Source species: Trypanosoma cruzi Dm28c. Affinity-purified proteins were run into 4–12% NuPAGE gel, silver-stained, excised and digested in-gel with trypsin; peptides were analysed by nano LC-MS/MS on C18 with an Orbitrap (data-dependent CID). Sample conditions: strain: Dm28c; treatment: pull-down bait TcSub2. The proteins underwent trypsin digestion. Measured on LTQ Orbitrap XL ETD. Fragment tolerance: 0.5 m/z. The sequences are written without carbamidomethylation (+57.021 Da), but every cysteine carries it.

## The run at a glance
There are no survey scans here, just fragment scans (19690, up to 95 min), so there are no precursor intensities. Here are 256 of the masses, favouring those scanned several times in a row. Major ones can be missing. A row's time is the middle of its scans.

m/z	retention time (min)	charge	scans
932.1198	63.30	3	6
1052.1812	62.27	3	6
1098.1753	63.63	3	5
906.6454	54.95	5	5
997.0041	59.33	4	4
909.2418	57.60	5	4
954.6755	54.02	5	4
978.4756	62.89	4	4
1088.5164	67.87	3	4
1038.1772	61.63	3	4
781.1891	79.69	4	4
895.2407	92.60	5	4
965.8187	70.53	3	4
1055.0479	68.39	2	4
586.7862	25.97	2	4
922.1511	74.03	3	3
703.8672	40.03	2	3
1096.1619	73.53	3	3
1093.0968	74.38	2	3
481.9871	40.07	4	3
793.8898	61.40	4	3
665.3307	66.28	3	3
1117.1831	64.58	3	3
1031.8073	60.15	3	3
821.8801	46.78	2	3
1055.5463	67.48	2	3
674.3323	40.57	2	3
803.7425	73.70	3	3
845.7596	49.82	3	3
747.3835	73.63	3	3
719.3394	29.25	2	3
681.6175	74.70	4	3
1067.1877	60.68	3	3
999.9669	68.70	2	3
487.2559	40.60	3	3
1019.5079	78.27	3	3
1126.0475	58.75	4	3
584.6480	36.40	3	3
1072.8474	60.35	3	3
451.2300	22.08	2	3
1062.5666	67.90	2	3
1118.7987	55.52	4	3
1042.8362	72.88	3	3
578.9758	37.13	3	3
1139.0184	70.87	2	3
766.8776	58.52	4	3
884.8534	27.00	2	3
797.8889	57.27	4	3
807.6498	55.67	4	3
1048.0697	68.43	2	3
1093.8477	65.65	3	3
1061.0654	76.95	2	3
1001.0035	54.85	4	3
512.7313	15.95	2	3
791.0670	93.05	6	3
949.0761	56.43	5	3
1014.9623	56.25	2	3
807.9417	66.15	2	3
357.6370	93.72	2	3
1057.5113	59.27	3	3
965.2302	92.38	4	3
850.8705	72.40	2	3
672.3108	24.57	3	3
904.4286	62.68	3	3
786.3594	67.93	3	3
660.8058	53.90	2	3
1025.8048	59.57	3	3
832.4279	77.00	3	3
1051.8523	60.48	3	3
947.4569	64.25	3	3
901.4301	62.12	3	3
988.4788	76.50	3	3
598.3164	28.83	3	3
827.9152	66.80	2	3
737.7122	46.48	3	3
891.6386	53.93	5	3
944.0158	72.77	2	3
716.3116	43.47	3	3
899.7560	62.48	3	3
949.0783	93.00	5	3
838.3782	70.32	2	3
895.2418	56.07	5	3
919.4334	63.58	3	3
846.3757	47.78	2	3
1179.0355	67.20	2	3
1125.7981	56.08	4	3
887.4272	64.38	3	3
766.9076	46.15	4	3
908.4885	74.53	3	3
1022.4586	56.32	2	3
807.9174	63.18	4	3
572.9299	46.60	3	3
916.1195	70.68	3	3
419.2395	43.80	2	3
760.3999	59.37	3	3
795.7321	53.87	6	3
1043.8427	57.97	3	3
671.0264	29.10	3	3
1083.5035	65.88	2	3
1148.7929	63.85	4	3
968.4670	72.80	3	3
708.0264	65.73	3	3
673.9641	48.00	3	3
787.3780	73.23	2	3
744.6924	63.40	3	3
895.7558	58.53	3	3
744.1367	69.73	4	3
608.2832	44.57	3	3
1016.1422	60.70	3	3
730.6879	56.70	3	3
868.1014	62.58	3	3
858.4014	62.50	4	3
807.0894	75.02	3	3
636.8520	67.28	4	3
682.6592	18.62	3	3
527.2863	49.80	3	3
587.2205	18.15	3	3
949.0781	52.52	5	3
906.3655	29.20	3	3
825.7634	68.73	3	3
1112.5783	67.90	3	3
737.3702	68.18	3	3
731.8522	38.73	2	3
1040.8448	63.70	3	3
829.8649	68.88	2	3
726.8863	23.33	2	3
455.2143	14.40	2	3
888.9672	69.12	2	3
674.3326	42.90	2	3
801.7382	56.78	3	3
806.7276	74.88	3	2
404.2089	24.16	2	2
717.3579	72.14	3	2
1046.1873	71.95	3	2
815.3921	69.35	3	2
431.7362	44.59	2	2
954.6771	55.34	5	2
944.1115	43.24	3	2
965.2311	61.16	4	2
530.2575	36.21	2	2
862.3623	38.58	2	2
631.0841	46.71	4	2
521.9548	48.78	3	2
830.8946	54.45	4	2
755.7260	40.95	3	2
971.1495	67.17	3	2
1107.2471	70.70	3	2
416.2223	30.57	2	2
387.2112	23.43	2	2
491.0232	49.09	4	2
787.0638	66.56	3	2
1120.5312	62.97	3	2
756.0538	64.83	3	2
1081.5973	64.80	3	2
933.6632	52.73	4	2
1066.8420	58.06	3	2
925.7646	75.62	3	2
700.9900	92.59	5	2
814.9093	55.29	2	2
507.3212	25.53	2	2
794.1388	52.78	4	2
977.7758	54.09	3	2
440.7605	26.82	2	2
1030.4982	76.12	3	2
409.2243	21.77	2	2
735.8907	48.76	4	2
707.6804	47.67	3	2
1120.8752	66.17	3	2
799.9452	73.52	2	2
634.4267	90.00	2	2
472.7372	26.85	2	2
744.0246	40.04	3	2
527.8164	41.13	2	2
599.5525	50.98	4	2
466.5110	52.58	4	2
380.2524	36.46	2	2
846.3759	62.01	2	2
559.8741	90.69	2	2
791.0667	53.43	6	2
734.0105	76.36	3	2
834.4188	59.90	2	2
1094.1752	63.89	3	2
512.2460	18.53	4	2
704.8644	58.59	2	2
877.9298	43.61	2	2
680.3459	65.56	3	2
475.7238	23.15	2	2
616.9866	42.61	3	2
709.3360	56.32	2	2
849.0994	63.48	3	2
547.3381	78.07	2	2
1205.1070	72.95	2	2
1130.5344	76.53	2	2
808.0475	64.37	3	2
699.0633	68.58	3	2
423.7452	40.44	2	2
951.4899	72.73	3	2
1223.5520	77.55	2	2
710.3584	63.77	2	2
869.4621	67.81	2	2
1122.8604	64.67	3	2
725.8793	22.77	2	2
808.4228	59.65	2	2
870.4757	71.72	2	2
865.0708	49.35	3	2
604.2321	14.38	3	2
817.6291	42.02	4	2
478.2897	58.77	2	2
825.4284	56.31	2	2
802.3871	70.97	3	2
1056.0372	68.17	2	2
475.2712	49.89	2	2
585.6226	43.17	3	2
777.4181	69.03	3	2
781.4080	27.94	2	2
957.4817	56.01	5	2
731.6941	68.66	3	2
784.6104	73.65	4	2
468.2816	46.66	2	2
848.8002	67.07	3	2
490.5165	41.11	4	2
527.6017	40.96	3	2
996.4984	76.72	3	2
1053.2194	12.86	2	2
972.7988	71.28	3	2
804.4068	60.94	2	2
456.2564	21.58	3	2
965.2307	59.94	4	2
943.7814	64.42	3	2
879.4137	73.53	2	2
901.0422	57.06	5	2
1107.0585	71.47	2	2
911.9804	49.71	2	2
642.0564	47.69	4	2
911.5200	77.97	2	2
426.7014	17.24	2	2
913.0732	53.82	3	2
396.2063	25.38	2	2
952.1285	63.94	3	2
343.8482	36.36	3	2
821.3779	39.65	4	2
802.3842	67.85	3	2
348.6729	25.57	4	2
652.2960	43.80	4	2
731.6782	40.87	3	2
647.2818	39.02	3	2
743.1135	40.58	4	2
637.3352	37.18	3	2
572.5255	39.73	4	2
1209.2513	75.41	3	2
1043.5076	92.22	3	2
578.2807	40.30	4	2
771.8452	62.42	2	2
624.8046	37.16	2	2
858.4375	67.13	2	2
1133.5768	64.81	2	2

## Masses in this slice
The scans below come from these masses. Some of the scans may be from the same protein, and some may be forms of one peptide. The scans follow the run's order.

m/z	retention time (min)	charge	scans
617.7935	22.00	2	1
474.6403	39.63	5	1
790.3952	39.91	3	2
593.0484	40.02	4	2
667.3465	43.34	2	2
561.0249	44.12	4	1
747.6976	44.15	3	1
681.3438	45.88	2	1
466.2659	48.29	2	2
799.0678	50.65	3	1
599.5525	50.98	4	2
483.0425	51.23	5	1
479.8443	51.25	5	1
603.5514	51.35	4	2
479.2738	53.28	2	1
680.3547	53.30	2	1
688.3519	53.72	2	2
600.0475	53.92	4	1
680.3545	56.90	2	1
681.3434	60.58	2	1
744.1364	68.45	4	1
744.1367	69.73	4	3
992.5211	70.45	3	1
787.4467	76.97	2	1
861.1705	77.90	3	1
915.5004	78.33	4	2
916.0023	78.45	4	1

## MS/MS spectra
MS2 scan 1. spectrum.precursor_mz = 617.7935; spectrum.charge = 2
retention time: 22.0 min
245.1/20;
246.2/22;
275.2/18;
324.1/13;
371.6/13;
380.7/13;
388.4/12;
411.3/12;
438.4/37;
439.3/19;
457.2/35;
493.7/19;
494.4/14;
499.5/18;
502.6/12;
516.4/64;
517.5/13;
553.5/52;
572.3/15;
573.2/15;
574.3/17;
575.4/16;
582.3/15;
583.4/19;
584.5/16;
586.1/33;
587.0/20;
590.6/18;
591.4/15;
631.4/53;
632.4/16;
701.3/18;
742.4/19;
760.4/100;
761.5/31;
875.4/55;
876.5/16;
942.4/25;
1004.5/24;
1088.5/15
Ranking:
1. ETEDEDQLKK | firm
Protein: Uncharacterized protein (TCDM_06825, V5BFQ6)
What each peak is:
* 275.2 = y2
* 380.7 = y6²⁺
* 388.4 = y3
* 438.4 = y7²⁺
* 457.2 = b4-H2O
* 516.4 = y4
* 517.5 = y4+i
* 553.5 = y9²⁺
* 631.4 = y5
* 632.4 = y5+i
* 701.3 = b6-H2O
* 742.4 = y6-H2O
* 760.4 = y6
* 761.5 = y6+i
* 875.4 = y7
* 876.5 = y7+i
* 942.4 = b8-H2O
* 1004.5 = y8
* 1088.5 = b9

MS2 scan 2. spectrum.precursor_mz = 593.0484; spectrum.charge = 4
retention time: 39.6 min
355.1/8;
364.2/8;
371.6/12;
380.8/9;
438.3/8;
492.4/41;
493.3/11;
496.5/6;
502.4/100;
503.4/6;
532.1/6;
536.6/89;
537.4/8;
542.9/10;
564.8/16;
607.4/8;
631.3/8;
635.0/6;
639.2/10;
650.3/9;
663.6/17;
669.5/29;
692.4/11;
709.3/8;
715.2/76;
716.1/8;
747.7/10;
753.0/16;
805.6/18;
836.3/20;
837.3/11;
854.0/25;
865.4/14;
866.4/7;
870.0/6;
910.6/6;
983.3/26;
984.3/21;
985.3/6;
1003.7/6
Against scan 1, the neutral mass is about 1134.59 Da heavier. Shared peaks include that scan's y5, y6²⁺ and y7²⁺.
Ranking:
1. LLHWISDNRETEDEDQLKK | firm
Protein: Uncharacterized protein (TCDM_06825, V5BFQ6)
What each peak is:
* 364.2 = b3
* 380.8 = y6²⁺
* 438.3 = y7²⁺
* 502.4 = y12³⁺
* 607.4 = y15³⁺
* 631.3 = y5
* 669.5 = y16³⁺
* 715.2 = y17³⁺
* 753.0 = y12²⁺ or y18³⁺
* 805.6 = b13²⁺
* 854.0 = y14²⁺
* 865.4 = b7
* 866.4 = b7+i
* 870.0 = b14²⁺
* 910.6 = y15²⁺
* 1003.7 = y16²⁺

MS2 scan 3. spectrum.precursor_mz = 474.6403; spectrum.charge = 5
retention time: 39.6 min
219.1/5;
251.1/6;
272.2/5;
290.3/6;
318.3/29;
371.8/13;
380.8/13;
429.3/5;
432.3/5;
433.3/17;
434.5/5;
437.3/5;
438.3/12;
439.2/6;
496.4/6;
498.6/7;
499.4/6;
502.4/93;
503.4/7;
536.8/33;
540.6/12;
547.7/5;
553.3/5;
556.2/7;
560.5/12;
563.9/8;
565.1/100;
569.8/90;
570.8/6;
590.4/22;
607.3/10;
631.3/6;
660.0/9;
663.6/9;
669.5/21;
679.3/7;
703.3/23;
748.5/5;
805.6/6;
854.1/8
The same neutral mass as scan 2, in a different charge state and at about the same time. Shared peaks include that scan's b13²⁺, y5, y6²⁺, y7²⁺, y12³⁺, y14²⁺, y15³⁺ and y16³⁺.
Ranking:
1. LLHWISDNRETEDEDQLKK | firm
Protein: Uncharacterized protein (TCDM_06825, V5BFQ6)
What each peak is:
* 380.8 = y6²⁺
* 433.3 = b7²⁺
* 438.3 = y7²⁺
* 502.4 = y12³⁺
* 540.6 = y13³⁺
* 553.3 = y9²⁺
* 569.8 = y14³⁺
* 607.3 = y15³⁺
* 631.3 = y5
* 663.6 = b5 or y16-H2O³⁺
* 669.5 = y16³⁺
* 805.6 = b13²⁺
* 854.1 = y14²⁺

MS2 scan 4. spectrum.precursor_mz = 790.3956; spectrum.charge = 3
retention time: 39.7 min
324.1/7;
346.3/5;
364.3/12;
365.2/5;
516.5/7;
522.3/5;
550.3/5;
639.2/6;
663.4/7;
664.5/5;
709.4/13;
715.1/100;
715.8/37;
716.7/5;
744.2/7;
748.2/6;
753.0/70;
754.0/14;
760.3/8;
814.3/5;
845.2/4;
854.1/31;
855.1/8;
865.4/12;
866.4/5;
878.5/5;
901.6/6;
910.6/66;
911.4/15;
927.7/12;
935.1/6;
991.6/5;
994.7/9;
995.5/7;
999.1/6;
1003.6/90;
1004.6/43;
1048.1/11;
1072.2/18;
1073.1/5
The same neutral mass as scan 2, in a different charge state and at about the same time. Shared peaks include that scan's b3, b7, y14²⁺, y15²⁺, y16²⁺ and y17³⁺.
Ranking:
1. LLHWISDNRETEDEDQLKK | firm
Protein: Uncharacterized protein (TCDM_06825, V5BFQ6)
What each peak is:
* 346.3 = b3-H2O
* 364.3 = b3
* 522.3 = a4
* 550.3 = b4
* 663.4 = b5
* 709.4 = y17-H2O³⁺ or y17-NH3³⁺
* 715.1 = y17³⁺
* 748.2 = b12²⁺
* 753.0 = y12²⁺
* 760.3 = y6
* 854.1 = y14²⁺
* 865.4 = b7
* 866.4 = b7+i
* 901.6 = y15-H2O²⁺
* 910.6 = y15²⁺
* 927.7 = b15²⁺
* 991.6 = b16²⁺
* 994.7 = y16-H2O²⁺
* 1003.6 = y16²⁺
* 1004.6 = y8
* 1048.1 = b17²⁺
* 1072.2 = y17²⁺

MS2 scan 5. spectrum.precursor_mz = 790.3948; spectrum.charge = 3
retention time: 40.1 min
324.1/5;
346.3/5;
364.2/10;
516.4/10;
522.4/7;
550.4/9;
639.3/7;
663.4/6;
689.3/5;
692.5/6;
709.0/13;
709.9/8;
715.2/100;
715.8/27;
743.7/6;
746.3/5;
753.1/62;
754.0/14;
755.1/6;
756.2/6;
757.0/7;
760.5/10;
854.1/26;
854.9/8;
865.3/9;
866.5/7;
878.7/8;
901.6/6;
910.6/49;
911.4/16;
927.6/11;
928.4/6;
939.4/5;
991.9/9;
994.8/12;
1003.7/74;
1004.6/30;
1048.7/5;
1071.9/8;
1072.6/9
The same neutral mass as scan 2, at another charge. The peaks in common include that scan's b3, y14²⁺, y15²⁺, y16²⁺ and y17³⁺.
Ranking:
1. LLHWISDNRETEDEDQLKK | firm
Protein: Uncharacterized protein (TCDM_06825, V5BFQ6)
What each peak is:
* 346.3 = b3-H2O
* 364.2 = b3
* 516.4 = y4
* 522.4 = a4
* 550.4 = b4
* 663.4 = b5
* 715.2 = y17³⁺
* 753.1 = y12²⁺
* 760.5 = y6
* 854.1 = y14²⁺
* 901.6 = y15-H2O²⁺
* 910.6 = y15²⁺
* 927.6 = b15²⁺
* 991.9 = b16²⁺
* 1003.7 = y16²⁺
* 1004.6 = y8
* 1071.9 = y17²⁺

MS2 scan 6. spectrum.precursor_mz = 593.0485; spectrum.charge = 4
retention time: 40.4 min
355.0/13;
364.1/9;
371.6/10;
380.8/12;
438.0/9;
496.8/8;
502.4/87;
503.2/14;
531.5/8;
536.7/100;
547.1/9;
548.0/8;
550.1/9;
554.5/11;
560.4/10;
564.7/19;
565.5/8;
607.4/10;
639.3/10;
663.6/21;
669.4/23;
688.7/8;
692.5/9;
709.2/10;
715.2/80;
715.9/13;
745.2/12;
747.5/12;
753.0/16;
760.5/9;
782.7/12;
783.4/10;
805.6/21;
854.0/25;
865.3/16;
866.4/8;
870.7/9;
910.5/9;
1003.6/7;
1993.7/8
The same neutral mass as scan 4, in a different charge state. The peaks in common include scan 4's b4, b7, y6, y12²⁺, y14²⁺, y15²⁺, y16²⁺ and y17³⁺.
Ranking:
1. LLHWISDNRETEDEDQLKK | good
Protein: Uncharacterized protein (TCDM_06825, V5BFQ6)
What each peak is:
* 364.1 = b3
* 380.8 = y6²⁺
* 502.4 = y12³⁺
* 550.1 = b4
* 607.4 = y15³⁺
* 669.4 = y16³⁺
* 715.2 = y17³⁺
* 753.0 = y12²⁺
* 760.5 = y6
* 805.6 = b13²⁺
* 854.0 = y14²⁺
* 865.3 = b7
* 866.4 = b7+i
* 910.5 = y15²⁺
* 1003.6 = y16²⁺

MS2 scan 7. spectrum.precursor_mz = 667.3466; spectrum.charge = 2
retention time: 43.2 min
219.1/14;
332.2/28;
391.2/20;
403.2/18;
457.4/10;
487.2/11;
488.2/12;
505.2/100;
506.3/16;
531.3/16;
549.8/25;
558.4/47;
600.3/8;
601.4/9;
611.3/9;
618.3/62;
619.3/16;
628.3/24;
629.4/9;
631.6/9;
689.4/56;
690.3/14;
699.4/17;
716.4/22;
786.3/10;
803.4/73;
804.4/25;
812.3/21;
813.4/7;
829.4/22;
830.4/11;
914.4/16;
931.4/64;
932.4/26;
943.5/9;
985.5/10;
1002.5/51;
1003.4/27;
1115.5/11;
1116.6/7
Ranking:
1. AFLAQNAINTDR | firm
Protein: Uncharacterized protein (TCDM_06825, V5BFQ6)
What each peak is:
* 219.1 = b2
* 332.2 = b3
* 391.2 = y3
* 403.2 = b4
* 487.2 = y4-H2O
* 488.2 = y4-NH3
* 505.2 = y4
* 506.3 = y4+i
* 531.3 = b5
* 558.4 = y10²⁺
* 600.3 = y5-H2O
* 601.4 = y5-NH3
* 618.3 = y5
* 619.3 = y5+i
* 628.3 = b6-NH3
* 629.4 = b6-NH3+i
* 689.4 = y6
* 690.3 = y6+i
* 699.4 = b7-NH3
* 716.4 = b7
* 786.3 = y7-NH3
* 803.4 = y7
* 804.4 = y7+i
* 829.4 = b8
* 830.4 = b8+i
* 914.4 = y8-NH3
* 931.4 = y8
* 932.4 = y8+i
* 943.5 = b9
* 985.5 = y9-NH3
* 1002.5 = y9
* 1003.4 = y9+i
* 1115.5 = y10
* 1116.6 = y10+i

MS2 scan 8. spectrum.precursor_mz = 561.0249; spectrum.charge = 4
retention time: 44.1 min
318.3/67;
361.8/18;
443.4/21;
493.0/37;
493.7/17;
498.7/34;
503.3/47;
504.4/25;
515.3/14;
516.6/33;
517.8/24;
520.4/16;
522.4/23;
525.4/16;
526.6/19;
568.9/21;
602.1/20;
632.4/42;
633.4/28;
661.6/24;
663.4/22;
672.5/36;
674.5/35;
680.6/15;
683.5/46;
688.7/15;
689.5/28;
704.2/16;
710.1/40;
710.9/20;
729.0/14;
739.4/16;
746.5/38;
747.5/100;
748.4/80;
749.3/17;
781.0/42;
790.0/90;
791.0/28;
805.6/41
Compared with scan 5, the neutral mass is about 128.09 Da lighter. Recurring here: that scan's b5. Shifted by that mass, divided by the ion's charge: that scan's y6 to 632.4 (y5 here), y12²⁺ to 688.7 (y11²⁺ here), y14²⁺ to 790.0 (y13²⁺ here), y17³⁺ to 672.5 (y16³⁺ here).
Ranking:
1. LLHWISDNRETEDEDQLK | firm
Protein: Uncharacterized protein (TCDM_06825, V5BFQ6)
What each peak is:
* 503.3 = y4
* 522.4 = a4
* 632.4 = y5
* 661.6 = b16³⁺
* 663.4 = b5
* 672.5 = y16³⁺
* 683.5 = b11²⁺
* 688.7 = y11²⁺
* 710.1 = y17³⁺
* 746.5 = y12²⁺
* 747.5 = y6
* 790.0 = y13²⁺
* 805.6 = b13²⁺

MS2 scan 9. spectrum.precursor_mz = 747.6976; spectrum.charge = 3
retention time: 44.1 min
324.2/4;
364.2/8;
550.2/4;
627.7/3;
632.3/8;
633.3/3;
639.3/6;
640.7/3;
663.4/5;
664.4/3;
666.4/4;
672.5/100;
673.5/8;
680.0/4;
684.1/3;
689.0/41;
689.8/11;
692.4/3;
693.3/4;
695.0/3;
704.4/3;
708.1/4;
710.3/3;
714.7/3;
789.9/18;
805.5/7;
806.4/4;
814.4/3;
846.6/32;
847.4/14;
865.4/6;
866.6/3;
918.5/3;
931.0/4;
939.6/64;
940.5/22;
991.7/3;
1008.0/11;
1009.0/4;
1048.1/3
Same neutral mass as scan 8, at another charge and at about the same time. Shared peaks include scan 8's b5, b13²⁺, y5, y11²⁺, y13²⁺ and y16³⁺.
Ranking:
1. LLHWISDNRETEDEDQLK | firm
Protein: Uncharacterized protein (TCDM_06825, V5BFQ6)
What each peak is:
* 364.2 = b3
* 550.2 = b4
* 632.3 = y5
* 633.3 = y5+i
* 663.4 = b5
* 672.5 = y16³⁺
* 689.0 = y11²⁺
* 789.9 = y13²⁺
* 805.5 = b13²⁺
* 846.6 = y14²⁺
* 865.4 = b7
* 866.6 = b7+i
* 939.6 = y15²⁺
* 1008.0 = y16²⁺
* 1048.1 = b17²⁺

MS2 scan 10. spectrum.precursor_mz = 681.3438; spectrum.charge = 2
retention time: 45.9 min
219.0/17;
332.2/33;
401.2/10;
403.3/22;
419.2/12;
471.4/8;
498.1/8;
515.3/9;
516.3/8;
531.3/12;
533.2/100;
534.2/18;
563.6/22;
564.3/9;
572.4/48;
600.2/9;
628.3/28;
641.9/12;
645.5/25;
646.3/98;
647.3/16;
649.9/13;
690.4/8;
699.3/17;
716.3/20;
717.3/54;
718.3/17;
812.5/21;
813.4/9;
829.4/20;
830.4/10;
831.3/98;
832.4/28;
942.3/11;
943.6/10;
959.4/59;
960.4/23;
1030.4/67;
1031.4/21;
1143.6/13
Against scan 7, this peptide measures about 27.99 Da heavier. Shared peaks include that scan's b2, b3, b4, b5, b7 and b8. Moved by the same mass: that scan's y3 to 419.2, y4 to 533.2, y5 to 646.3, y6 to 717.3, y7 to 831.3.
Ranking:
1. AFLAQNAINT[Formyl]DR | good
Protein: Uncharacterized protein (TCDM_06825, V5BFQ6)
What each peak is:
* 219.0 = b2
* 332.2 = b3
* 401.2 = y3-H2O
* 403.3 = b4
* 419.2 = y3
* 471.4 = y8-H2O²⁺
* 531.3 = b5
* 533.2 = y4
* 534.2 = y4+i
* 572.4 = y10²⁺
* 628.3 = b6-NH3 or y5-H2O
* 646.3 = y5
* 647.3 = y5+i
* 699.3 = b7-NH3 or y6-H2O
* 716.3 = b7
* 717.3 = y6
* 718.3 = y6+i
* 812.5 = b8-NH3
* 829.4 = b8
* 830.4 = b8+i
* 831.3 = y7
* 832.4 = y7+i
* 942.3 = y8-NH3
* 959.4 = y8
* 960.4 = y8+i
* 1030.4 = y9
* 1031.4 = y9+i
* 1143.6 = y10

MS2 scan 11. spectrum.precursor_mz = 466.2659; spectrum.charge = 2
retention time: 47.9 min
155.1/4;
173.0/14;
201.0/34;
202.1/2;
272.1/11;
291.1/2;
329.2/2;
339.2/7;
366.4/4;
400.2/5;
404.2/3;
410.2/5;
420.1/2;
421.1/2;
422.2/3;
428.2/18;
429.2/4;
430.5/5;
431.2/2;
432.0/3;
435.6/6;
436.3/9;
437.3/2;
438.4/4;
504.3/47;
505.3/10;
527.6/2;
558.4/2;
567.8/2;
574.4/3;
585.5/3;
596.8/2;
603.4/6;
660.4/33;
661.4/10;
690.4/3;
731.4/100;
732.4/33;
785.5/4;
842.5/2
Ranking:
1. AEAGVPFLK | firm
Protein: Uncharacterized protein (TCDM_06825, V5BFQ6)
What each peak is:
* 173.0 = a2
* 201.0 = b2
* 272.1 = b3
* 329.2 = b4
* 366.4 = y7²⁺
* 400.2 = a5
* 410.2 = b5-H2O
* 428.2 = b5
* 429.2 = b5+i
* 504.3 = y4
* 505.3 = y4+i
* 603.4 = y5
* 660.4 = y6
* 661.4 = y6+i
* 731.4 = y7
* 732.4 = y7+i
* 785.5 = b8
* 842.5 = y8-H2O

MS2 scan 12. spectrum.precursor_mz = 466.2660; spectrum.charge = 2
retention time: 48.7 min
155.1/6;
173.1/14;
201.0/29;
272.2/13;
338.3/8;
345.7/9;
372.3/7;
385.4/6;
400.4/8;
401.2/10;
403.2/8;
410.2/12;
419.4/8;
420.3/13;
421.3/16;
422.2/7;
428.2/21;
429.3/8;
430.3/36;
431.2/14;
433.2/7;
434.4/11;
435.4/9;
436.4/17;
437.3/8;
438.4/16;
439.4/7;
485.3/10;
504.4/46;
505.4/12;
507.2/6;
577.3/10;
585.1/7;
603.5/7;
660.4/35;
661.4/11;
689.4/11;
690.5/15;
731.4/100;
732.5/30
Same precursor as scan 11. Shared peaks include that scan's b2, b3, b5, y4, y5, y6 and y7.
Ranking:
1. AEAGVPFLK | firm
Protein: Uncharacterized protein (TCDM_06825, V5BFQ6)
What each peak is:
* 173.1 = a2
* 201.0 = b2
* 272.2 = b3
* 410.2 = b5-H2O
* 428.2 = b5
* 429.3 = b5+i
* 504.4 = y4
* 505.4 = y4+i
* 507.2 = b6-H2O
* 603.5 = y5
* 660.4 = y6
* 661.4 = y6+i
* 731.4 = y7
* 732.5 = y7+i

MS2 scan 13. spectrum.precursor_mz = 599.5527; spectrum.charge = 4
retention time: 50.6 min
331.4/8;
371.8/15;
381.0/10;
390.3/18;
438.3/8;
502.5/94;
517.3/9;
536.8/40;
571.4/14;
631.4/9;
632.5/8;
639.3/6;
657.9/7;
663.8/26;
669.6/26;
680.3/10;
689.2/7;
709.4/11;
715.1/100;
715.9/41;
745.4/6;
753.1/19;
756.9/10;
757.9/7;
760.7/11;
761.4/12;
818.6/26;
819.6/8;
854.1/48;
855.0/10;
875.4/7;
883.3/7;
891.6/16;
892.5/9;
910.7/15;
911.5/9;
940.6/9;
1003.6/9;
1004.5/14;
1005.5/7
Compared with scan 3, this peptide measures about 26.02 Da heavier. Shared peaks include that scan's y5, y6²⁺, y7²⁺, y12³⁺, y14²⁺ and y16³⁺. Shifted by that mass, divided by the ion's charge: that scan's b13²⁺ to 818.6.
Ranking:
1. [Delta:H(2)C(2)]-LLHWISDNRETEDEDQLKK | good
Protein: Uncharacterized protein (TCDM_06825, V5BFQ6)
What each peak is:
* 381.0 = y6²⁺
* 390.3 = b3
* 438.3 = y7²⁺
* 502.5 = y12³⁺
* 631.4 = y5
* 669.6 = y16³⁺
* 689.2 = b5
* 715.1 = y17³⁺
* 753.1 = y12²⁺ or y18³⁺
* 760.7 = y6 or b12²⁺
* 818.6 = b13²⁺
* 854.1 = y14²⁺
* 875.4 = y7
* 883.3 = b14²⁺
* 891.6 = b7
* 892.5 = b7+i
* 910.7 = y15²⁺
* 940.6 = b15²⁺
* 1003.6 = y16²⁺
* 1004.5 = y8 or b16²⁺

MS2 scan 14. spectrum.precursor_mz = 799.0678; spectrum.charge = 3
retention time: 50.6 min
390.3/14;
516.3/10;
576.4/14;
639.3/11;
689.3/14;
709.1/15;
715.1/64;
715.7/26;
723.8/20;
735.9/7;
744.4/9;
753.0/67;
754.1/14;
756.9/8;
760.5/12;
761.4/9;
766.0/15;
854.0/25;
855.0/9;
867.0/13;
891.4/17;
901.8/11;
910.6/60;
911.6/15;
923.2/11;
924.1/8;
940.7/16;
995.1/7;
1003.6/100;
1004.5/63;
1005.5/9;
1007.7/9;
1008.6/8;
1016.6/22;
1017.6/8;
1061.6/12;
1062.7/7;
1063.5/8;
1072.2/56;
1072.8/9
The same neutral mass as scan 13, in a different charge state and at about the same time. The peaks in common include scan 13's b3, b7, b15²⁺, y14²⁺, y15²⁺, y16²⁺ and y17³⁺.
Ranking:
1. [Delta:H(2)C(2)]-LLHWISDNRETEDEDQLKK | good
Protein: Uncharacterized protein (TCDM_06825, V5BFQ6)
What each peak is:
* 390.3 = b3
* 516.3 = y4
* 576.4 = b4
* 715.1 = y17³⁺
* 753.0 = y12²⁺
* 760.5 = y6
* 854.0 = y14²⁺
* 891.4 = b7
* 910.6 = y15²⁺
* 940.7 = b15²⁺
* 1003.6 = y16²⁺
* 1072.2 = y17²⁺

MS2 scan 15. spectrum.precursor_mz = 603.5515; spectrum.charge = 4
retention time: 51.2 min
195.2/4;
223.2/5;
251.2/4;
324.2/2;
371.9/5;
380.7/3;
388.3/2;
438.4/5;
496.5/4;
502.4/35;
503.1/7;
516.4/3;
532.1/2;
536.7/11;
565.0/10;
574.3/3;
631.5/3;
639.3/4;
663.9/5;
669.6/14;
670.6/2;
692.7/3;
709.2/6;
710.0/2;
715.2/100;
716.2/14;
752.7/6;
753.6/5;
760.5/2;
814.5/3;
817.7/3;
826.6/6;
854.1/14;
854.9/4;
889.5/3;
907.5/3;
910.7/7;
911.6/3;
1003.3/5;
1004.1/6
Relative to scan 3, the neutral mass is about 42.01 Da heavier. Shared peaks include that scan's y5, y7²⁺, y12³⁺ and y14²⁺. Moved by the same mass, divided by the ion's charge: that scan's b13²⁺ to 826.6.
Ranking:
1. [Acetyl]-LLHWISDNRETEDEDQLKK | good
Protein: Uncharacterized protein (TCDM_06825, V5BFQ6)
What each peak is:
* 251.2 = b2-H2O
* 388.3 = y3
* 438.4 = y7²⁺
* 502.4 = y12³⁺
* 516.4 = y4
* 574.3 = b4-H2O
* 631.5 = y5
* 669.6 = y16³⁺ or b16-H2O³⁺
* 715.2 = y17³⁺
* 760.5 = y6
* 826.6 = b13²⁺
* 854.1 = y14²⁺
* 889.5 = b7-H2O
* 907.5 = b7

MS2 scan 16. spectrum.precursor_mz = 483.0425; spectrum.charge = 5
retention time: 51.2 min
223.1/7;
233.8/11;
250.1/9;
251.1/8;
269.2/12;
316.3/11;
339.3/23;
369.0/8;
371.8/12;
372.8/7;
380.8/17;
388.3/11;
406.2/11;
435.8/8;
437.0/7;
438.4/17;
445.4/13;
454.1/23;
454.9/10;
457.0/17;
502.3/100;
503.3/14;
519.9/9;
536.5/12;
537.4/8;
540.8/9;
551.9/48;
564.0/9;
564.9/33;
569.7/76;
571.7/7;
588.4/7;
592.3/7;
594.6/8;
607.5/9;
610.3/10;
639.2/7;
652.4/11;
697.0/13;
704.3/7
Same neutral mass as scan 15, in a different charge state and at about the same time. The peaks in common include that scan's y3, y7²⁺ and y12³⁺.
Ranking:
1. [Acetyl]-LLHWISDNRETEDEDQLKK | good
Protein: Uncharacterized protein (TCDM_06825, V5BFQ6)
What each peak is:
* 269.2 = b2
* 316.3 = y5²⁺
* 380.8 = y6²⁺
* 388.3 = y3
* 406.2 = b3
* 438.4 = y7²⁺
* 502.3 = y12³⁺
* 540.8 = y13³⁺
* 569.7 = y14³⁺
* 592.3 = b4
* 607.5 = y15³⁺
* 704.3 = b11²⁺

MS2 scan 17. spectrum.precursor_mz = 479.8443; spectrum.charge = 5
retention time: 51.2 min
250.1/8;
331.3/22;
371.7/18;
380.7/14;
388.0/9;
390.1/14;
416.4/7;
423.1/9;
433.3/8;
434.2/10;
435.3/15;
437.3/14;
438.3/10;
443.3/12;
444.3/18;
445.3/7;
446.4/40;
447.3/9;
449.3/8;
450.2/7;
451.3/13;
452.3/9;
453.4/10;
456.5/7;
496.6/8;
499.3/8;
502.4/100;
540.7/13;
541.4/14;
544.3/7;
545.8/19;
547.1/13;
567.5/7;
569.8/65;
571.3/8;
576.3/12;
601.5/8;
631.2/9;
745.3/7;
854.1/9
Same neutral mass as scan 13, in a different charge state. Recurring here: that scan's b3, y5, y6²⁺, y12³⁺ and y14²⁺.
Ranking:
1. [Delta:H(2)C(2)]-LLHWISDNRETEDEDQLKK | good
Protein: Uncharacterized protein (TCDM_06825, V5BFQ6)
What each peak is:
* 380.7 = y6²⁺
* 388.0 = y3 or b9³⁺
* 390.1 = b3
* 446.4 = b7²⁺
* 499.3 = y4-NH3
* 502.4 = y12³⁺
* 540.7 = y13³⁺
* 544.3 = y9-H2O²⁺
* 569.8 = y14³⁺
* 576.3 = b4
* 631.2 = y5
* 854.1 = y14²⁺

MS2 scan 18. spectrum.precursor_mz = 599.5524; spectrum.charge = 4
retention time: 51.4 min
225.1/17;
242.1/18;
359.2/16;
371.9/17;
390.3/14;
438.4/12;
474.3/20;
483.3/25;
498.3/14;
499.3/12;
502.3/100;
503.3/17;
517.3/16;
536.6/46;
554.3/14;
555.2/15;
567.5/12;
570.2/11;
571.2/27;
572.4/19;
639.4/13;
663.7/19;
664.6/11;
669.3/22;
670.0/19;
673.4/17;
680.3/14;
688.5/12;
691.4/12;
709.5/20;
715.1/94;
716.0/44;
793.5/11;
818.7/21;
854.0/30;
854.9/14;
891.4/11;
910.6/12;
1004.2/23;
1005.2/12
The same neutral mass as scan 14, at another charge. Recurring here: scan 14's b3, b7, y14²⁺, y15²⁺ and y17³⁺.
Ranking:
1. [Delta:H(2)C(2)]-LLHWISDNRETEDEDQLKK | good
Protein: Uncharacterized protein (TCDM_06825, V5BFQ6)
What each peak is:
* 225.1 = a2
* 390.3 = b3
* 438.4 = y7²⁺
* 498.3 = y4-H2O
* 502.3 = y12³⁺
* 715.1 = y17³⁺
* 818.7 = b13²⁺
* 854.0 = y14²⁺
* 891.4 = b7
* 910.6 = y15²⁺

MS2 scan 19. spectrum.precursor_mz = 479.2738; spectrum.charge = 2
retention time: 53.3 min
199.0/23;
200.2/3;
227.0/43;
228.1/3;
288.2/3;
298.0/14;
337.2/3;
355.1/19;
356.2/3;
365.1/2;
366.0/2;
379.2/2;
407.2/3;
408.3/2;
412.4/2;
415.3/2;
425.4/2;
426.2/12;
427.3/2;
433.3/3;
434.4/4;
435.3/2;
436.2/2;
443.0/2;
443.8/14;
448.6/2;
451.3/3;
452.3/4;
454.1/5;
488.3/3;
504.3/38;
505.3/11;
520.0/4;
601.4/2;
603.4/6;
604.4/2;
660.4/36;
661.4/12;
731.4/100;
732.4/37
Relative to scan 12, this peptide measures about 26.02 Da heavier. The peaks in common include scan 12's y4, y5, y6 and y7. Shifted by that mass: scan 12's b2 to 227.0, b3 to 298.0, b5 to 454.1.
Ranking:
1. [Delta:H(2)C(2)]-AEAGVPFLK | fair
Protein: Uncharacterized protein (TCDM_06825, V5BFQ6), if the peptide is right
What each peak is:
* 199.0 = a2
* 227.0 = b2
* 298.0 = b3
* 337.2 = b4-H2O
* 355.1 = b4
* 356.2 = b4+i
* 407.2 = y3
* 426.2 = a5
* 436.2 = b5-H2O
* 454.1 = b5
* 504.3 = y4
* 505.3 = y4+i
* 603.4 = y5
* 604.4 = y5+i
* 660.4 = y6
* 661.4 = y6+i
* 731.4 = y7
* 732.4 = y7+i

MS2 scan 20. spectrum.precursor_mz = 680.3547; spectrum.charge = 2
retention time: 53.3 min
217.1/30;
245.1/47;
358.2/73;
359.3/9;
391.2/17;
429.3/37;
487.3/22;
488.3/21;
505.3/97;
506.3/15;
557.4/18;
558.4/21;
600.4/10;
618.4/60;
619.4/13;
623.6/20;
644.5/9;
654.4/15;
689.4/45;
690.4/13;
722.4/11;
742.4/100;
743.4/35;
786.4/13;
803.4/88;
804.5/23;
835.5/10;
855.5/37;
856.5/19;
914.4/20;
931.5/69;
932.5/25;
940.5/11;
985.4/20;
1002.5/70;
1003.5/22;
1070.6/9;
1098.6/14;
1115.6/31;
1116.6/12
Compared with scan 7, the neutral mass is about 26.02 Da heavier. The peaks in common include scan 7's y4, y5, y6, y7, y8, y9, y10 and y10²⁺. Moved by the same mass: that scan's b2 to 245.1, b3 to 358.2, b4 to 429.3, b5 to 557.4, b7 to 742.4.
Ranking:
1. [Delta:H(2)C(2)]-AFLAQNAINTDR | good
Protein: Uncharacterized protein (TCDM_06825, V5BFQ6)
What each peak is:
* 217.1 = a2
* 245.1 = b2
* 358.2 = b3
* 359.3 = b3+i
* 391.2 = y3
* 429.3 = b4
* 487.3 = y4-H2O
* 505.3 = y4
* 506.3 = y4+i
* 557.4 = b5
* 558.4 = y10²⁺
* 600.4 = y5-H2O
* 618.4 = y5
* 619.4 = y5+i
* 654.4 = b6-NH3
* 689.4 = y6
* 690.4 = y6+i
* 742.4 = b7
* 743.4 = b7+i
* 786.4 = y7-NH3
* 803.4 = y7
* 804.5 = y7+i
* 855.5 = b8
* 856.5 = b8+i
* 914.4 = y8-NH3
* 931.5 = y8
* 932.5 = y8+i
* 985.4 = y9-NH3
* 1002.5 = y9
* 1003.5 = y9+i
* 1070.6 = b10
* 1098.6 = y10-NH3
* 1115.6 = y10
* 1116.6 = y10+i

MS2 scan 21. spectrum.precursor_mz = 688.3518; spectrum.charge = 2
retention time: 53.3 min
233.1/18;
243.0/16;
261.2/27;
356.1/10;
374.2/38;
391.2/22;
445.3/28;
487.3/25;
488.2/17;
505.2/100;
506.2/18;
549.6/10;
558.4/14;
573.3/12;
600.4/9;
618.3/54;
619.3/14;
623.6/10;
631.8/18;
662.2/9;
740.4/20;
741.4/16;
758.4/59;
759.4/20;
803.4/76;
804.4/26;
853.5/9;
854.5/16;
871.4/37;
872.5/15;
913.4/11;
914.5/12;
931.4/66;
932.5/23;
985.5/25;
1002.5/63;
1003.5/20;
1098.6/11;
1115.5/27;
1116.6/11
Relative to scan 7, this peptide measures about 42.01 Da heavier. Recurring here: that scan's y3, y4, y5, y7, y8, y9, y10 and y10²⁺. Shifted by that mass: that scan's b2 to 261.2, b3 to 374.2, b4 to 445.3, b5 to 573.3, b7 to 758.4.
Ranking:
1. [Acetyl]-AFLAQNAINTDR | good
Protein: Uncharacterized protein (TCDM_06825, V5BFQ6)
What each peak is:
* 233.1 = a2
* 243.0 = b2-H2O
* 261.2 = b2
* 374.2 = b3
* 391.2 = y3
* 445.3 = b4
* 487.3 = y4-H2O
* 505.2 = y4
* 506.2 = y4+i
* 558.4 = y10²⁺
* 573.3 = b5
* 600.4 = y5-H2O
* 618.3 = y5
* 619.3 = y5+i
* 631.8 = y11²⁺
* 740.4 = b7-H2O
* 758.4 = b7
* 759.4 = b7+i
* 803.4 = y7
* 804.4 = y7+i
* 853.5 = b8-H2O
* 854.5 = b8-NH3
* 871.4 = b8
* 872.5 = b8+i
* 913.4 = y8-H2O
* 931.4 = y8
* 932.5 = y8+i
* 985.5 = b9
* 1002.5 = y9
* 1003.5 = y9+i
* 1098.6 = y10-NH3
* 1115.5 = y10
* 1116.6 = y10+i

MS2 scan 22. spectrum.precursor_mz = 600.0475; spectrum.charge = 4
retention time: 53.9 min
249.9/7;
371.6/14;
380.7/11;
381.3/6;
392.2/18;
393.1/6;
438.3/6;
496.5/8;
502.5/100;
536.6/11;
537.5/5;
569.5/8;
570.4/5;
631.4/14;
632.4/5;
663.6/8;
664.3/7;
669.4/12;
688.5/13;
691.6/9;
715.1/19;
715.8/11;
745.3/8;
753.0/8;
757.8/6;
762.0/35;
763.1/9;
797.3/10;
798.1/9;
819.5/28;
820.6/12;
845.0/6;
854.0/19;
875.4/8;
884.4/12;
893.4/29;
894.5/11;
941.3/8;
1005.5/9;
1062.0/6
Compared with scan 3, this peptide measures about 28.00 Da heavier. Recurring here: that scan's y5, y12³⁺, y14²⁺ and y16³⁺. Shifted by that mass, divided by the ion's charge: that scan's b13²⁺ to 819.5.
Ranking:
1. [Formyl]-LLHWISDNRETEDEDQLKK | good
Protein: Uncharacterized protein (TCDM_06825, V5BFQ6)
What each peak is:
* 380.7 = y6²⁺ or b6-H2O²⁺
* 392.2 = b3
* 393.1 = b3+i
* 502.5 = y12³⁺
* 631.4 = y5
* 632.4 = y5+i
* 669.4 = y16³⁺
* 688.5 = b11-H2O²⁺
* 691.6 = b5
* 715.1 = y17³⁺
* 762.0 = b12²⁺
* 819.5 = b13²⁺
* 845.0 = y14-H2O²⁺
* 854.0 = y14²⁺
* 884.4 = b14²⁺
* 893.4 = b7
* 894.5 = b7+i
* 941.3 = b15²⁺
* 1005.5 = b16²⁺
* 1062.0 = b17²⁺

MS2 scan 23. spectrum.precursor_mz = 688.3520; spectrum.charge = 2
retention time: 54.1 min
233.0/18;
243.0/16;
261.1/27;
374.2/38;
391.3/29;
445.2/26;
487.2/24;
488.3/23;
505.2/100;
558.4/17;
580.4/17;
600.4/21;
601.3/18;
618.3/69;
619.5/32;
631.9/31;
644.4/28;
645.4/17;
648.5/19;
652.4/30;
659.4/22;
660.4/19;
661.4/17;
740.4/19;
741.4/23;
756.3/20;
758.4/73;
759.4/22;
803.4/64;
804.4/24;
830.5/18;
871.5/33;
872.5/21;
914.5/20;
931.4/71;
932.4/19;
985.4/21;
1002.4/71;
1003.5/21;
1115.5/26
The same precursor as scan 21. Recurring here: that scan's y4, y5, y7, y8, y9, y10, y10²⁺ and y11²⁺.
Ranking:
1. [Acetyl]-AFLAQNAINTDR | good
Protein: Uncharacterized protein (TCDM_06825, V5BFQ6)
What each peak is:
* 233.0 = a2
* 243.0 = b2-H2O
* 261.1 = b2
* 374.2 = b3
* 391.3 = y3
* 445.2 = b4
* 487.2 = y4-H2O
* 505.2 = y4
* 558.4 = y10²⁺
* 618.3 = y5
* 631.9 = y11²⁺
* 740.4 = b7-H2O
* 741.4 = b7-NH3
* 758.4 = b7
* 759.4 = b7+i
* 803.4 = y7
* 804.4 = y7+i
* 871.5 = b8
* 872.5 = b8+i
* 914.5 = y8-NH3
* 931.4 = y8
* 932.4 = y8+i
* 985.4 = b9 or y9-NH3
* 1002.4 = y9
* 1003.5 = y9+i
* 1115.5 = y10

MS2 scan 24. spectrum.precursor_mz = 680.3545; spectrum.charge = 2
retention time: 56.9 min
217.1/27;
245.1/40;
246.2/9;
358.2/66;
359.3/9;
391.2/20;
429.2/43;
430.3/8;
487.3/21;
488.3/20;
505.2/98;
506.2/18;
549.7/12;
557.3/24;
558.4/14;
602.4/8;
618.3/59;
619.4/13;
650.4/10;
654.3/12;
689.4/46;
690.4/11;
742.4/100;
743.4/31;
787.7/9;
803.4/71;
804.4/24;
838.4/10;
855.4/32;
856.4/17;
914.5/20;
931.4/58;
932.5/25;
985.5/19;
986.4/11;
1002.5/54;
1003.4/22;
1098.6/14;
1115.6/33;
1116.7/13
Same precursor as scan 20, but 4 min later. Recurring here: scan 20's y3, y4, y5, y6, y7, y8, y9 and y10.
Ranking:
1. [Delta:H(2)C(2)]-AFLAQNAINTDR | good
Protein: Uncharacterized protein (TCDM_06825, V5BFQ6)
What each peak is:
* 217.1 = a2
* 245.1 = b2
* 358.2 = b3
* 359.3 = b3+i
* 391.2 = y3
* 429.2 = b4
* 430.3 = b4+i
* 487.3 = y4-H2O
* 505.2 = y4
* 506.2 = y4+i
* 557.3 = b5
* 618.3 = y5
* 619.4 = y5+i
* 654.3 = b6-NH3
* 689.4 = y6
* 690.4 = y6+i
* 742.4 = b7
* 743.4 = b7+i
* 803.4 = y7
* 804.4 = y7+i
* 838.4 = b8-NH3
* 855.4 = b8
* 856.4 = b8+i
* 914.5 = y8-NH3
* 931.4 = y8
* 932.5 = y8+i
* 985.5 = y9-NH3
* 986.4 = y9-NH3+i
* 1002.5 = y9
* 1003.4 = y9+i
* 1098.6 = y10-NH3
* 1115.6 = y10
* 1116.7 = y10+i

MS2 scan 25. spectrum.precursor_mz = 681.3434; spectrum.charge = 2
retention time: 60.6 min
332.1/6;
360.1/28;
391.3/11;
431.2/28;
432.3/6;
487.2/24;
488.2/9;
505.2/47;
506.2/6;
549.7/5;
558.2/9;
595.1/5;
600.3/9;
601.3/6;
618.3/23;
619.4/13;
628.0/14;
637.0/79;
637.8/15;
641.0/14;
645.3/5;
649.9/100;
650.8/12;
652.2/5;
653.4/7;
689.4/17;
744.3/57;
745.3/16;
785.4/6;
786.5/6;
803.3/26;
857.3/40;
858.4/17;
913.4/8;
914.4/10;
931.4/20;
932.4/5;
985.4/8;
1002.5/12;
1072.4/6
Compared with scan 7, the neutral mass is about 27.99 Da heavier. Shared peaks include scan 7's y3, y4, y5, y6, y7, y8, y9 and y10²⁺. Shifted by that mass: scan 7's b3 to 360.1, b4 to 431.2, b7 to 744.3, b8 to 857.3.
Ranking:
1. [Formyl]-AFLAQNAINTDR | good
Protein: Uncharacterized protein (TCDM_06825, V5BFQ6)
What each peak is:
* 332.1 = a3
* 360.1 = b3
* 391.3 = y3
* 431.2 = b4
* 432.3 = b4+i
* 487.2 = y4-H2O
* 505.2 = y4
* 506.2 = y4+i
* 558.2 = y10²⁺
* 600.3 = y5-H2O
* 618.3 = y5
* 645.3 = a6
* 689.4 = y6
* 744.3 = b7
* 745.3 = b7+i
* 785.4 = y7-H2O
* 803.3 = y7
* 857.3 = b8
* 858.4 = b8+i
* 913.4 = y8-H2O
* 914.4 = y8-NH3
* 931.4 = y8
* 932.4 = y8+i
* 985.4 = y9-NH3
* 1002.5 = y9
* 1072.4 = b10

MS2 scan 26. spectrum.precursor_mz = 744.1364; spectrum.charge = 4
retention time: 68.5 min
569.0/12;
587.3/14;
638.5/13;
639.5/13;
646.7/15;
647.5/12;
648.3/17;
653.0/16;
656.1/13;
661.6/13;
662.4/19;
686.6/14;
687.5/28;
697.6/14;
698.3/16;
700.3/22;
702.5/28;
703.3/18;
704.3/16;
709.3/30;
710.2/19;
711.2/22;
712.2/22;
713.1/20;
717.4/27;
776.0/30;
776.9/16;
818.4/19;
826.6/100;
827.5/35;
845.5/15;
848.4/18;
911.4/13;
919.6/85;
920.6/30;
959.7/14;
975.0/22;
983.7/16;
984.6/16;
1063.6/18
Ranking:
1. LAHTPSLQCQWTEEVQEHVLSLIVR | good
Protein: Uncharacterized protein (TCDM_06825, V5BFQ6)
What each peak is:
* 569.0 = b10²⁺
* 587.3 = y5
* 700.3 = y6
* 702.5 = b7-H2O or y12-H2O²⁺
* 776.0 = y13²⁺
* 826.6 = y14²⁺
* 848.4 = b8
* 919.6 = y15²⁺
* 983.7 = y16²⁺
* 1063.6 = y17²⁺

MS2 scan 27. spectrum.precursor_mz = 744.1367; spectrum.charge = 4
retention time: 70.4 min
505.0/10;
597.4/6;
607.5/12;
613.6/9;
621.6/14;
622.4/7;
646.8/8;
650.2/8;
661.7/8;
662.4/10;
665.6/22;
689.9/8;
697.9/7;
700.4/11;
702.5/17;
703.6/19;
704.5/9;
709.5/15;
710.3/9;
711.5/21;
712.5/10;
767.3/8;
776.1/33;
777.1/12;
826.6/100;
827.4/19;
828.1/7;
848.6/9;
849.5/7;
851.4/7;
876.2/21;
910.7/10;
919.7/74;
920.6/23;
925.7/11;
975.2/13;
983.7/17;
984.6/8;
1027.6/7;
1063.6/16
Same precursor as scan 26, but 2 min later. The peaks in common include scan 26's b8, y6, y13²⁺, y14²⁺, y15²⁺, y16²⁺ and y17²⁺.
Ranking:
1. LAHTPSLQCQWTEEVQEHVLSLIVR | good
Protein: Uncharacterized protein (TCDM_06825, V5BFQ6)
What each peak is:
* 505.0 = b9²⁺
* 597.4 = y10²⁺
* 607.5 = b6 or y15-H2O³⁺
* 613.6 = y15³⁺
* 700.4 = y6
* 702.5 = y12-H2O²⁺ or b7-H2O
* 711.5 = y12²⁺
* 776.1 = y13²⁺
* 826.6 = y14²⁺
* 848.6 = b8
* 851.4 = y21³⁺
* 919.7 = y15²⁺
* 983.7 = y16²⁺
* 1063.6 = y17²⁺

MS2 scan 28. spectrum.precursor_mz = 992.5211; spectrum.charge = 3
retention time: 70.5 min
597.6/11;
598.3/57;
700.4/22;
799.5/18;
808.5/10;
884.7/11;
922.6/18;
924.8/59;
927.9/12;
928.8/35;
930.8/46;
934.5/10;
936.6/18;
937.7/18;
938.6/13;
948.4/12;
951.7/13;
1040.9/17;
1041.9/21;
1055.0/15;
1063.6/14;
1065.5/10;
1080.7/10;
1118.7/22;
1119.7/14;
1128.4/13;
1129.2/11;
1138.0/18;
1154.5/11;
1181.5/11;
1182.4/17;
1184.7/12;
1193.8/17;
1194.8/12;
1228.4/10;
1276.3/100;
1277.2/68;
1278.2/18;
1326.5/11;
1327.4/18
Ranking:
1. LAHTPSLQCQWTEEVQEHVLSLIVR via the M+2 peak | fair
2. LAHTPSLQ[Deamidated]CQWTEEVQEHVLSLIVR via the M+1 peak | speculative
Protein: Uncharacterized protein (TCDM_06825, V5BFQ6)
What each peak is for the leading candidate:
* 700.4 = y6
* 799.5 = y7
* 930.8 = y23³⁺
* 936.6 = y8
* 1063.6 = y17²⁺
* 1065.5 = y9
* 1138.0 = b19²⁺
* 1193.8 = y10
* 1194.8 = y10+i
* 1276.3 = y21²⁺
* 1326.5 = y22²⁺

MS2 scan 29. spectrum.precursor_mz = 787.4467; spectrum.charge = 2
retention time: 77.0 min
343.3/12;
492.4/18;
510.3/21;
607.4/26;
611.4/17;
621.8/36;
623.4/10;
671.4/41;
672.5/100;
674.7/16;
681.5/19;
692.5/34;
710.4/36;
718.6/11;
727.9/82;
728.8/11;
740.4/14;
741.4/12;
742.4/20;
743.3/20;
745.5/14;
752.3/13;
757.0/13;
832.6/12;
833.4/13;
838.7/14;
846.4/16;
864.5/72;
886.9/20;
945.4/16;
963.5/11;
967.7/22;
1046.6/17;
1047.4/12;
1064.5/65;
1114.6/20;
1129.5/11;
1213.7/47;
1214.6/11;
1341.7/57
Ranking:
1. VLPTVTVQEFVQLT | firm
Protein: Uncharacterized protein (TCDM_06825, V5BFQ6)
What each peak is:
* 343.3 = y3-H2O
* 492.4 = b5-H2O
* 510.3 = b5
* 607.4 = y5
* 611.4 = b6
* 692.5 = b7-H2O
* 710.4 = b7
* 846.4 = y7-H2O
* 864.5 = y7
* 945.4 = y8-H2O
* 963.5 = y8
* 1046.6 = y9-H2O
* 1047.4 = y9-H2O+i
* 1064.5 = y9
* 1114.6 = b10
* 1213.7 = b11
* 1214.6 = b11+i
* 1341.7 = b12

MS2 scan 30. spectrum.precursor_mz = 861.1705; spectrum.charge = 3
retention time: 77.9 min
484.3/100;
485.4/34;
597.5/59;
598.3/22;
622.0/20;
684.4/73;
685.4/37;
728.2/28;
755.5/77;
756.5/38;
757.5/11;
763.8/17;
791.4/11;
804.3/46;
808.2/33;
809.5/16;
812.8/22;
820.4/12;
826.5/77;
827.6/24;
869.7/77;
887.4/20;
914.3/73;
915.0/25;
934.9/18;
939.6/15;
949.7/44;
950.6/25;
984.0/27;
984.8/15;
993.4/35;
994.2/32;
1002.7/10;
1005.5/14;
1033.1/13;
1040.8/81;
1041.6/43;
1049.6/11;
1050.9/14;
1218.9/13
Ranking:
1. VLPTVTVQEFVQLTSIAASLPIVR | good
Protein: Uncharacterized protein (TCDM_06825, V5BFQ6)
What each peak is:
* 484.3 = y4
* 485.4 = y4+i
* 597.5 = y5
* 598.3 = y5+i
* 684.4 = y6
* 685.4 = y6+i
* 728.2 = b13²⁺
* 755.5 = y7
* 756.5 = y7+i
* 808.2 = y15²⁺
* 809.5 = y8-NH3
* 820.4 = b8-H2O
* 826.5 = y8
* 827.6 = y8+i
* 869.7 = b16-H2O²⁺
* 914.3 = b17²⁺
* 939.6 = y9
* 949.7 = b18²⁺
* 984.0 = b19-H2O²⁺
* 993.4 = b19²⁺
* 1040.8 = b20-H2O²⁺
* 1049.6 = b20²⁺

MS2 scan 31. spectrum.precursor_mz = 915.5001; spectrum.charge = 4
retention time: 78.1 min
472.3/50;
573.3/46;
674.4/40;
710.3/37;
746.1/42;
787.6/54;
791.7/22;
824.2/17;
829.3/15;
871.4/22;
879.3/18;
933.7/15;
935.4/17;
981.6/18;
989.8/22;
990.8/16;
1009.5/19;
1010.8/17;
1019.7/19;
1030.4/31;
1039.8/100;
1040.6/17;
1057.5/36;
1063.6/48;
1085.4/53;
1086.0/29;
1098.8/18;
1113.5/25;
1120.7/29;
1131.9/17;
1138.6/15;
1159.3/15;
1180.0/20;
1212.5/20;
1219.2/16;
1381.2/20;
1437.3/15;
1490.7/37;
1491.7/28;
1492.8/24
Ranking:
1. VLESLSIIGEHIGAAPYDIVPVLEDAGLLTTPVEK | good
Protein: Uncharacterized protein (TCDM_06825, V5BFQ6)
What each peak is:
* 472.3 = y4
* 573.3 = y5
* 674.4 = y6
* 710.3 = b14²⁺
* 746.1 = b15²⁺
* 787.6 = y7
* 791.7 = y15²⁺
* 933.7 = b18²⁺
* 1039.8 = b20²⁺
* 1085.4 = y20²⁺
* 1120.7 = y21²⁺
* 1490.7 = b15
* 1491.7 = b15+i

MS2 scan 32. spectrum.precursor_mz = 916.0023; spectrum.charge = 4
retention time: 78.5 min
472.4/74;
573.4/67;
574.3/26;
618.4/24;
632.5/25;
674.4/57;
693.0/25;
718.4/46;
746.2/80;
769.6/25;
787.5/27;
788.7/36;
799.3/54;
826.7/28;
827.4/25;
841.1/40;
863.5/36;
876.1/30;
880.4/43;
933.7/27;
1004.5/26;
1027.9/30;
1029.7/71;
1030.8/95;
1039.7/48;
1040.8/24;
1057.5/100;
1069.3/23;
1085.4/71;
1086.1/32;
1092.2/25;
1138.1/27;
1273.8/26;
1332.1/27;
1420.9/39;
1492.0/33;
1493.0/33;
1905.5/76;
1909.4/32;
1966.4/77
Ranking:
1. VLESLSIIGEHIGAAPYDIVPVLEDAGLLTTPVEK via the M+2 peak | good
Protein: Uncharacterized protein (TCDM_06825, V5BFQ6)
What each peak is:
* 472.4 = y4
* 573.4 = y5
* 574.3 = y5+i
* 674.4 = y6
* 746.2 = b15²⁺
* 769.6 = y7-H2O
* 787.5 = y7
* 841.1 = y16²⁺
* 876.1 = b17²⁺
* 933.7 = b18²⁺
* 1030.8 = b20-H2O²⁺
* 1039.7 = b20²⁺
* 1085.4 = y20²⁺
* 1138.1 = b22²⁺
* 1273.8 = b12-H2O

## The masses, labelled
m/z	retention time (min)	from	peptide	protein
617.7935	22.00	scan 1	ETEDEDQLKK	Uncharacterized protein (V5BFQ6)
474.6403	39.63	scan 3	LLHWISDNRETEDEDQLKK	Uncharacterized protein (V5BFQ6)
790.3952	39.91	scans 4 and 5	LLHWISDNRETEDEDQLKK	Uncharacterized protein (V5BFQ6)
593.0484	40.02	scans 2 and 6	LLHWISDNRETEDEDQLKK	Uncharacterized protein (V5BFQ6)
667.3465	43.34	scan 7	AFLAQNAINTDR	Uncharacterized protein (V5BFQ6)
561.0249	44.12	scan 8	LLHWISDNRETEDEDQLK	Uncharacterized protein (V5BFQ6)
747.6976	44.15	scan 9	LLHWISDNRETEDEDQLK	Uncharacterized protein (V5BFQ6)
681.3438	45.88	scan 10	AFLAQNAINT[Formyl]DR	Uncharacterized protein (V5BFQ6)
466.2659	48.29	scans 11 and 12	AEAGVPFLK	Uncharacterized protein (V5BFQ6)
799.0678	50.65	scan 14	[Delta:H(2)C(2)]-LLHWISDNRETEDEDQLKK	Uncharacterized protein (V5BFQ6)
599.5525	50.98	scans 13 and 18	[Delta:H(2)C(2)]-LLHWISDNRETEDEDQLKK	Uncharacterized protein (V5BFQ6)
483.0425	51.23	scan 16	[Acetyl]-LLHWISDNRETEDEDQLKK	Uncharacterized protein (V5BFQ6)
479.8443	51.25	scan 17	[Delta:H(2)C(2)]-LLHWISDNRETEDEDQLKK	Uncharacterized protein (V5BFQ6)
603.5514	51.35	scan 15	[Acetyl]-LLHWISDNRETEDEDQLKK	Uncharacterized protein (V5BFQ6)
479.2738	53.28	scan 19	[Delta:H(2)C(2)]-AEAGVPFLK (uncertain)	Uncharacterized protein (V5BFQ6), if the peptide is right
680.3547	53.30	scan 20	[Delta:H(2)C(2)]-AFLAQNAINTDR	Uncharacterized protein (V5BFQ6)
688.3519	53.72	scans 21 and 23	[Acetyl]-AFLAQNAINTDR	Uncharacterized protein (V5BFQ6)
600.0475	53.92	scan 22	[Formyl]-LLHWISDNRETEDEDQLKK	Uncharacterized protein (V5BFQ6)
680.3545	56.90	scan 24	[Delta:H(2)C(2)]-AFLAQNAINTDR	Uncharacterized protein (V5BFQ6)
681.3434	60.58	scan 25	[Formyl]-AFLAQNAINTDR	Uncharacterized protein (V5BFQ6)
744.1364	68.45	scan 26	LAHTPSLQCQWTEEVQEHVLSLIVR	Uncharacterized protein (V5BFQ6)
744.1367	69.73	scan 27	LAHTPSLQCQWTEEVQEHVLSLIVR	Uncharacterized protein (V5BFQ6)
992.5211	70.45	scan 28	LAHTPSLQCQWTEEVQEHVLSLIVR via the M+2 peak (uncertain)	Uncharacterized protein (V5BFQ6)
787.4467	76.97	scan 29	VLPTVTVQEFVQLT	Uncharacterized protein (V5BFQ6)
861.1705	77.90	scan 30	VLPTVTVQEFVQLTSIAASLPIVR	Uncharacterized protein (V5BFQ6)
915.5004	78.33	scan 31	VLESLSIIGEHIGAAPYDIVPVLEDAGLLTTPVEK	Uncharacterized protein (V5BFQ6)
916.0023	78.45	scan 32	VLESLSIIGEHIGAAPYDIVPVLEDAGLLTTPVEK via the M+2 peak	Uncharacterized protein (V5BFQ6)

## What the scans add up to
- Scans 1, 2, 3, 4, 5, 6, 7, 8, 9, 10, 11, 12, 13, 14, 15, 16, 17, 18, 20, 21, 22, 23, 24, 25, 26, 27, 28, 29, 30, 31 and 32: 9 peptides of Uncharacterized protein (TCDM_06825, V5BFQ6). These scans cover residues 197-215 and 227-331 of its 562 residues. Scan 19 may belong here too.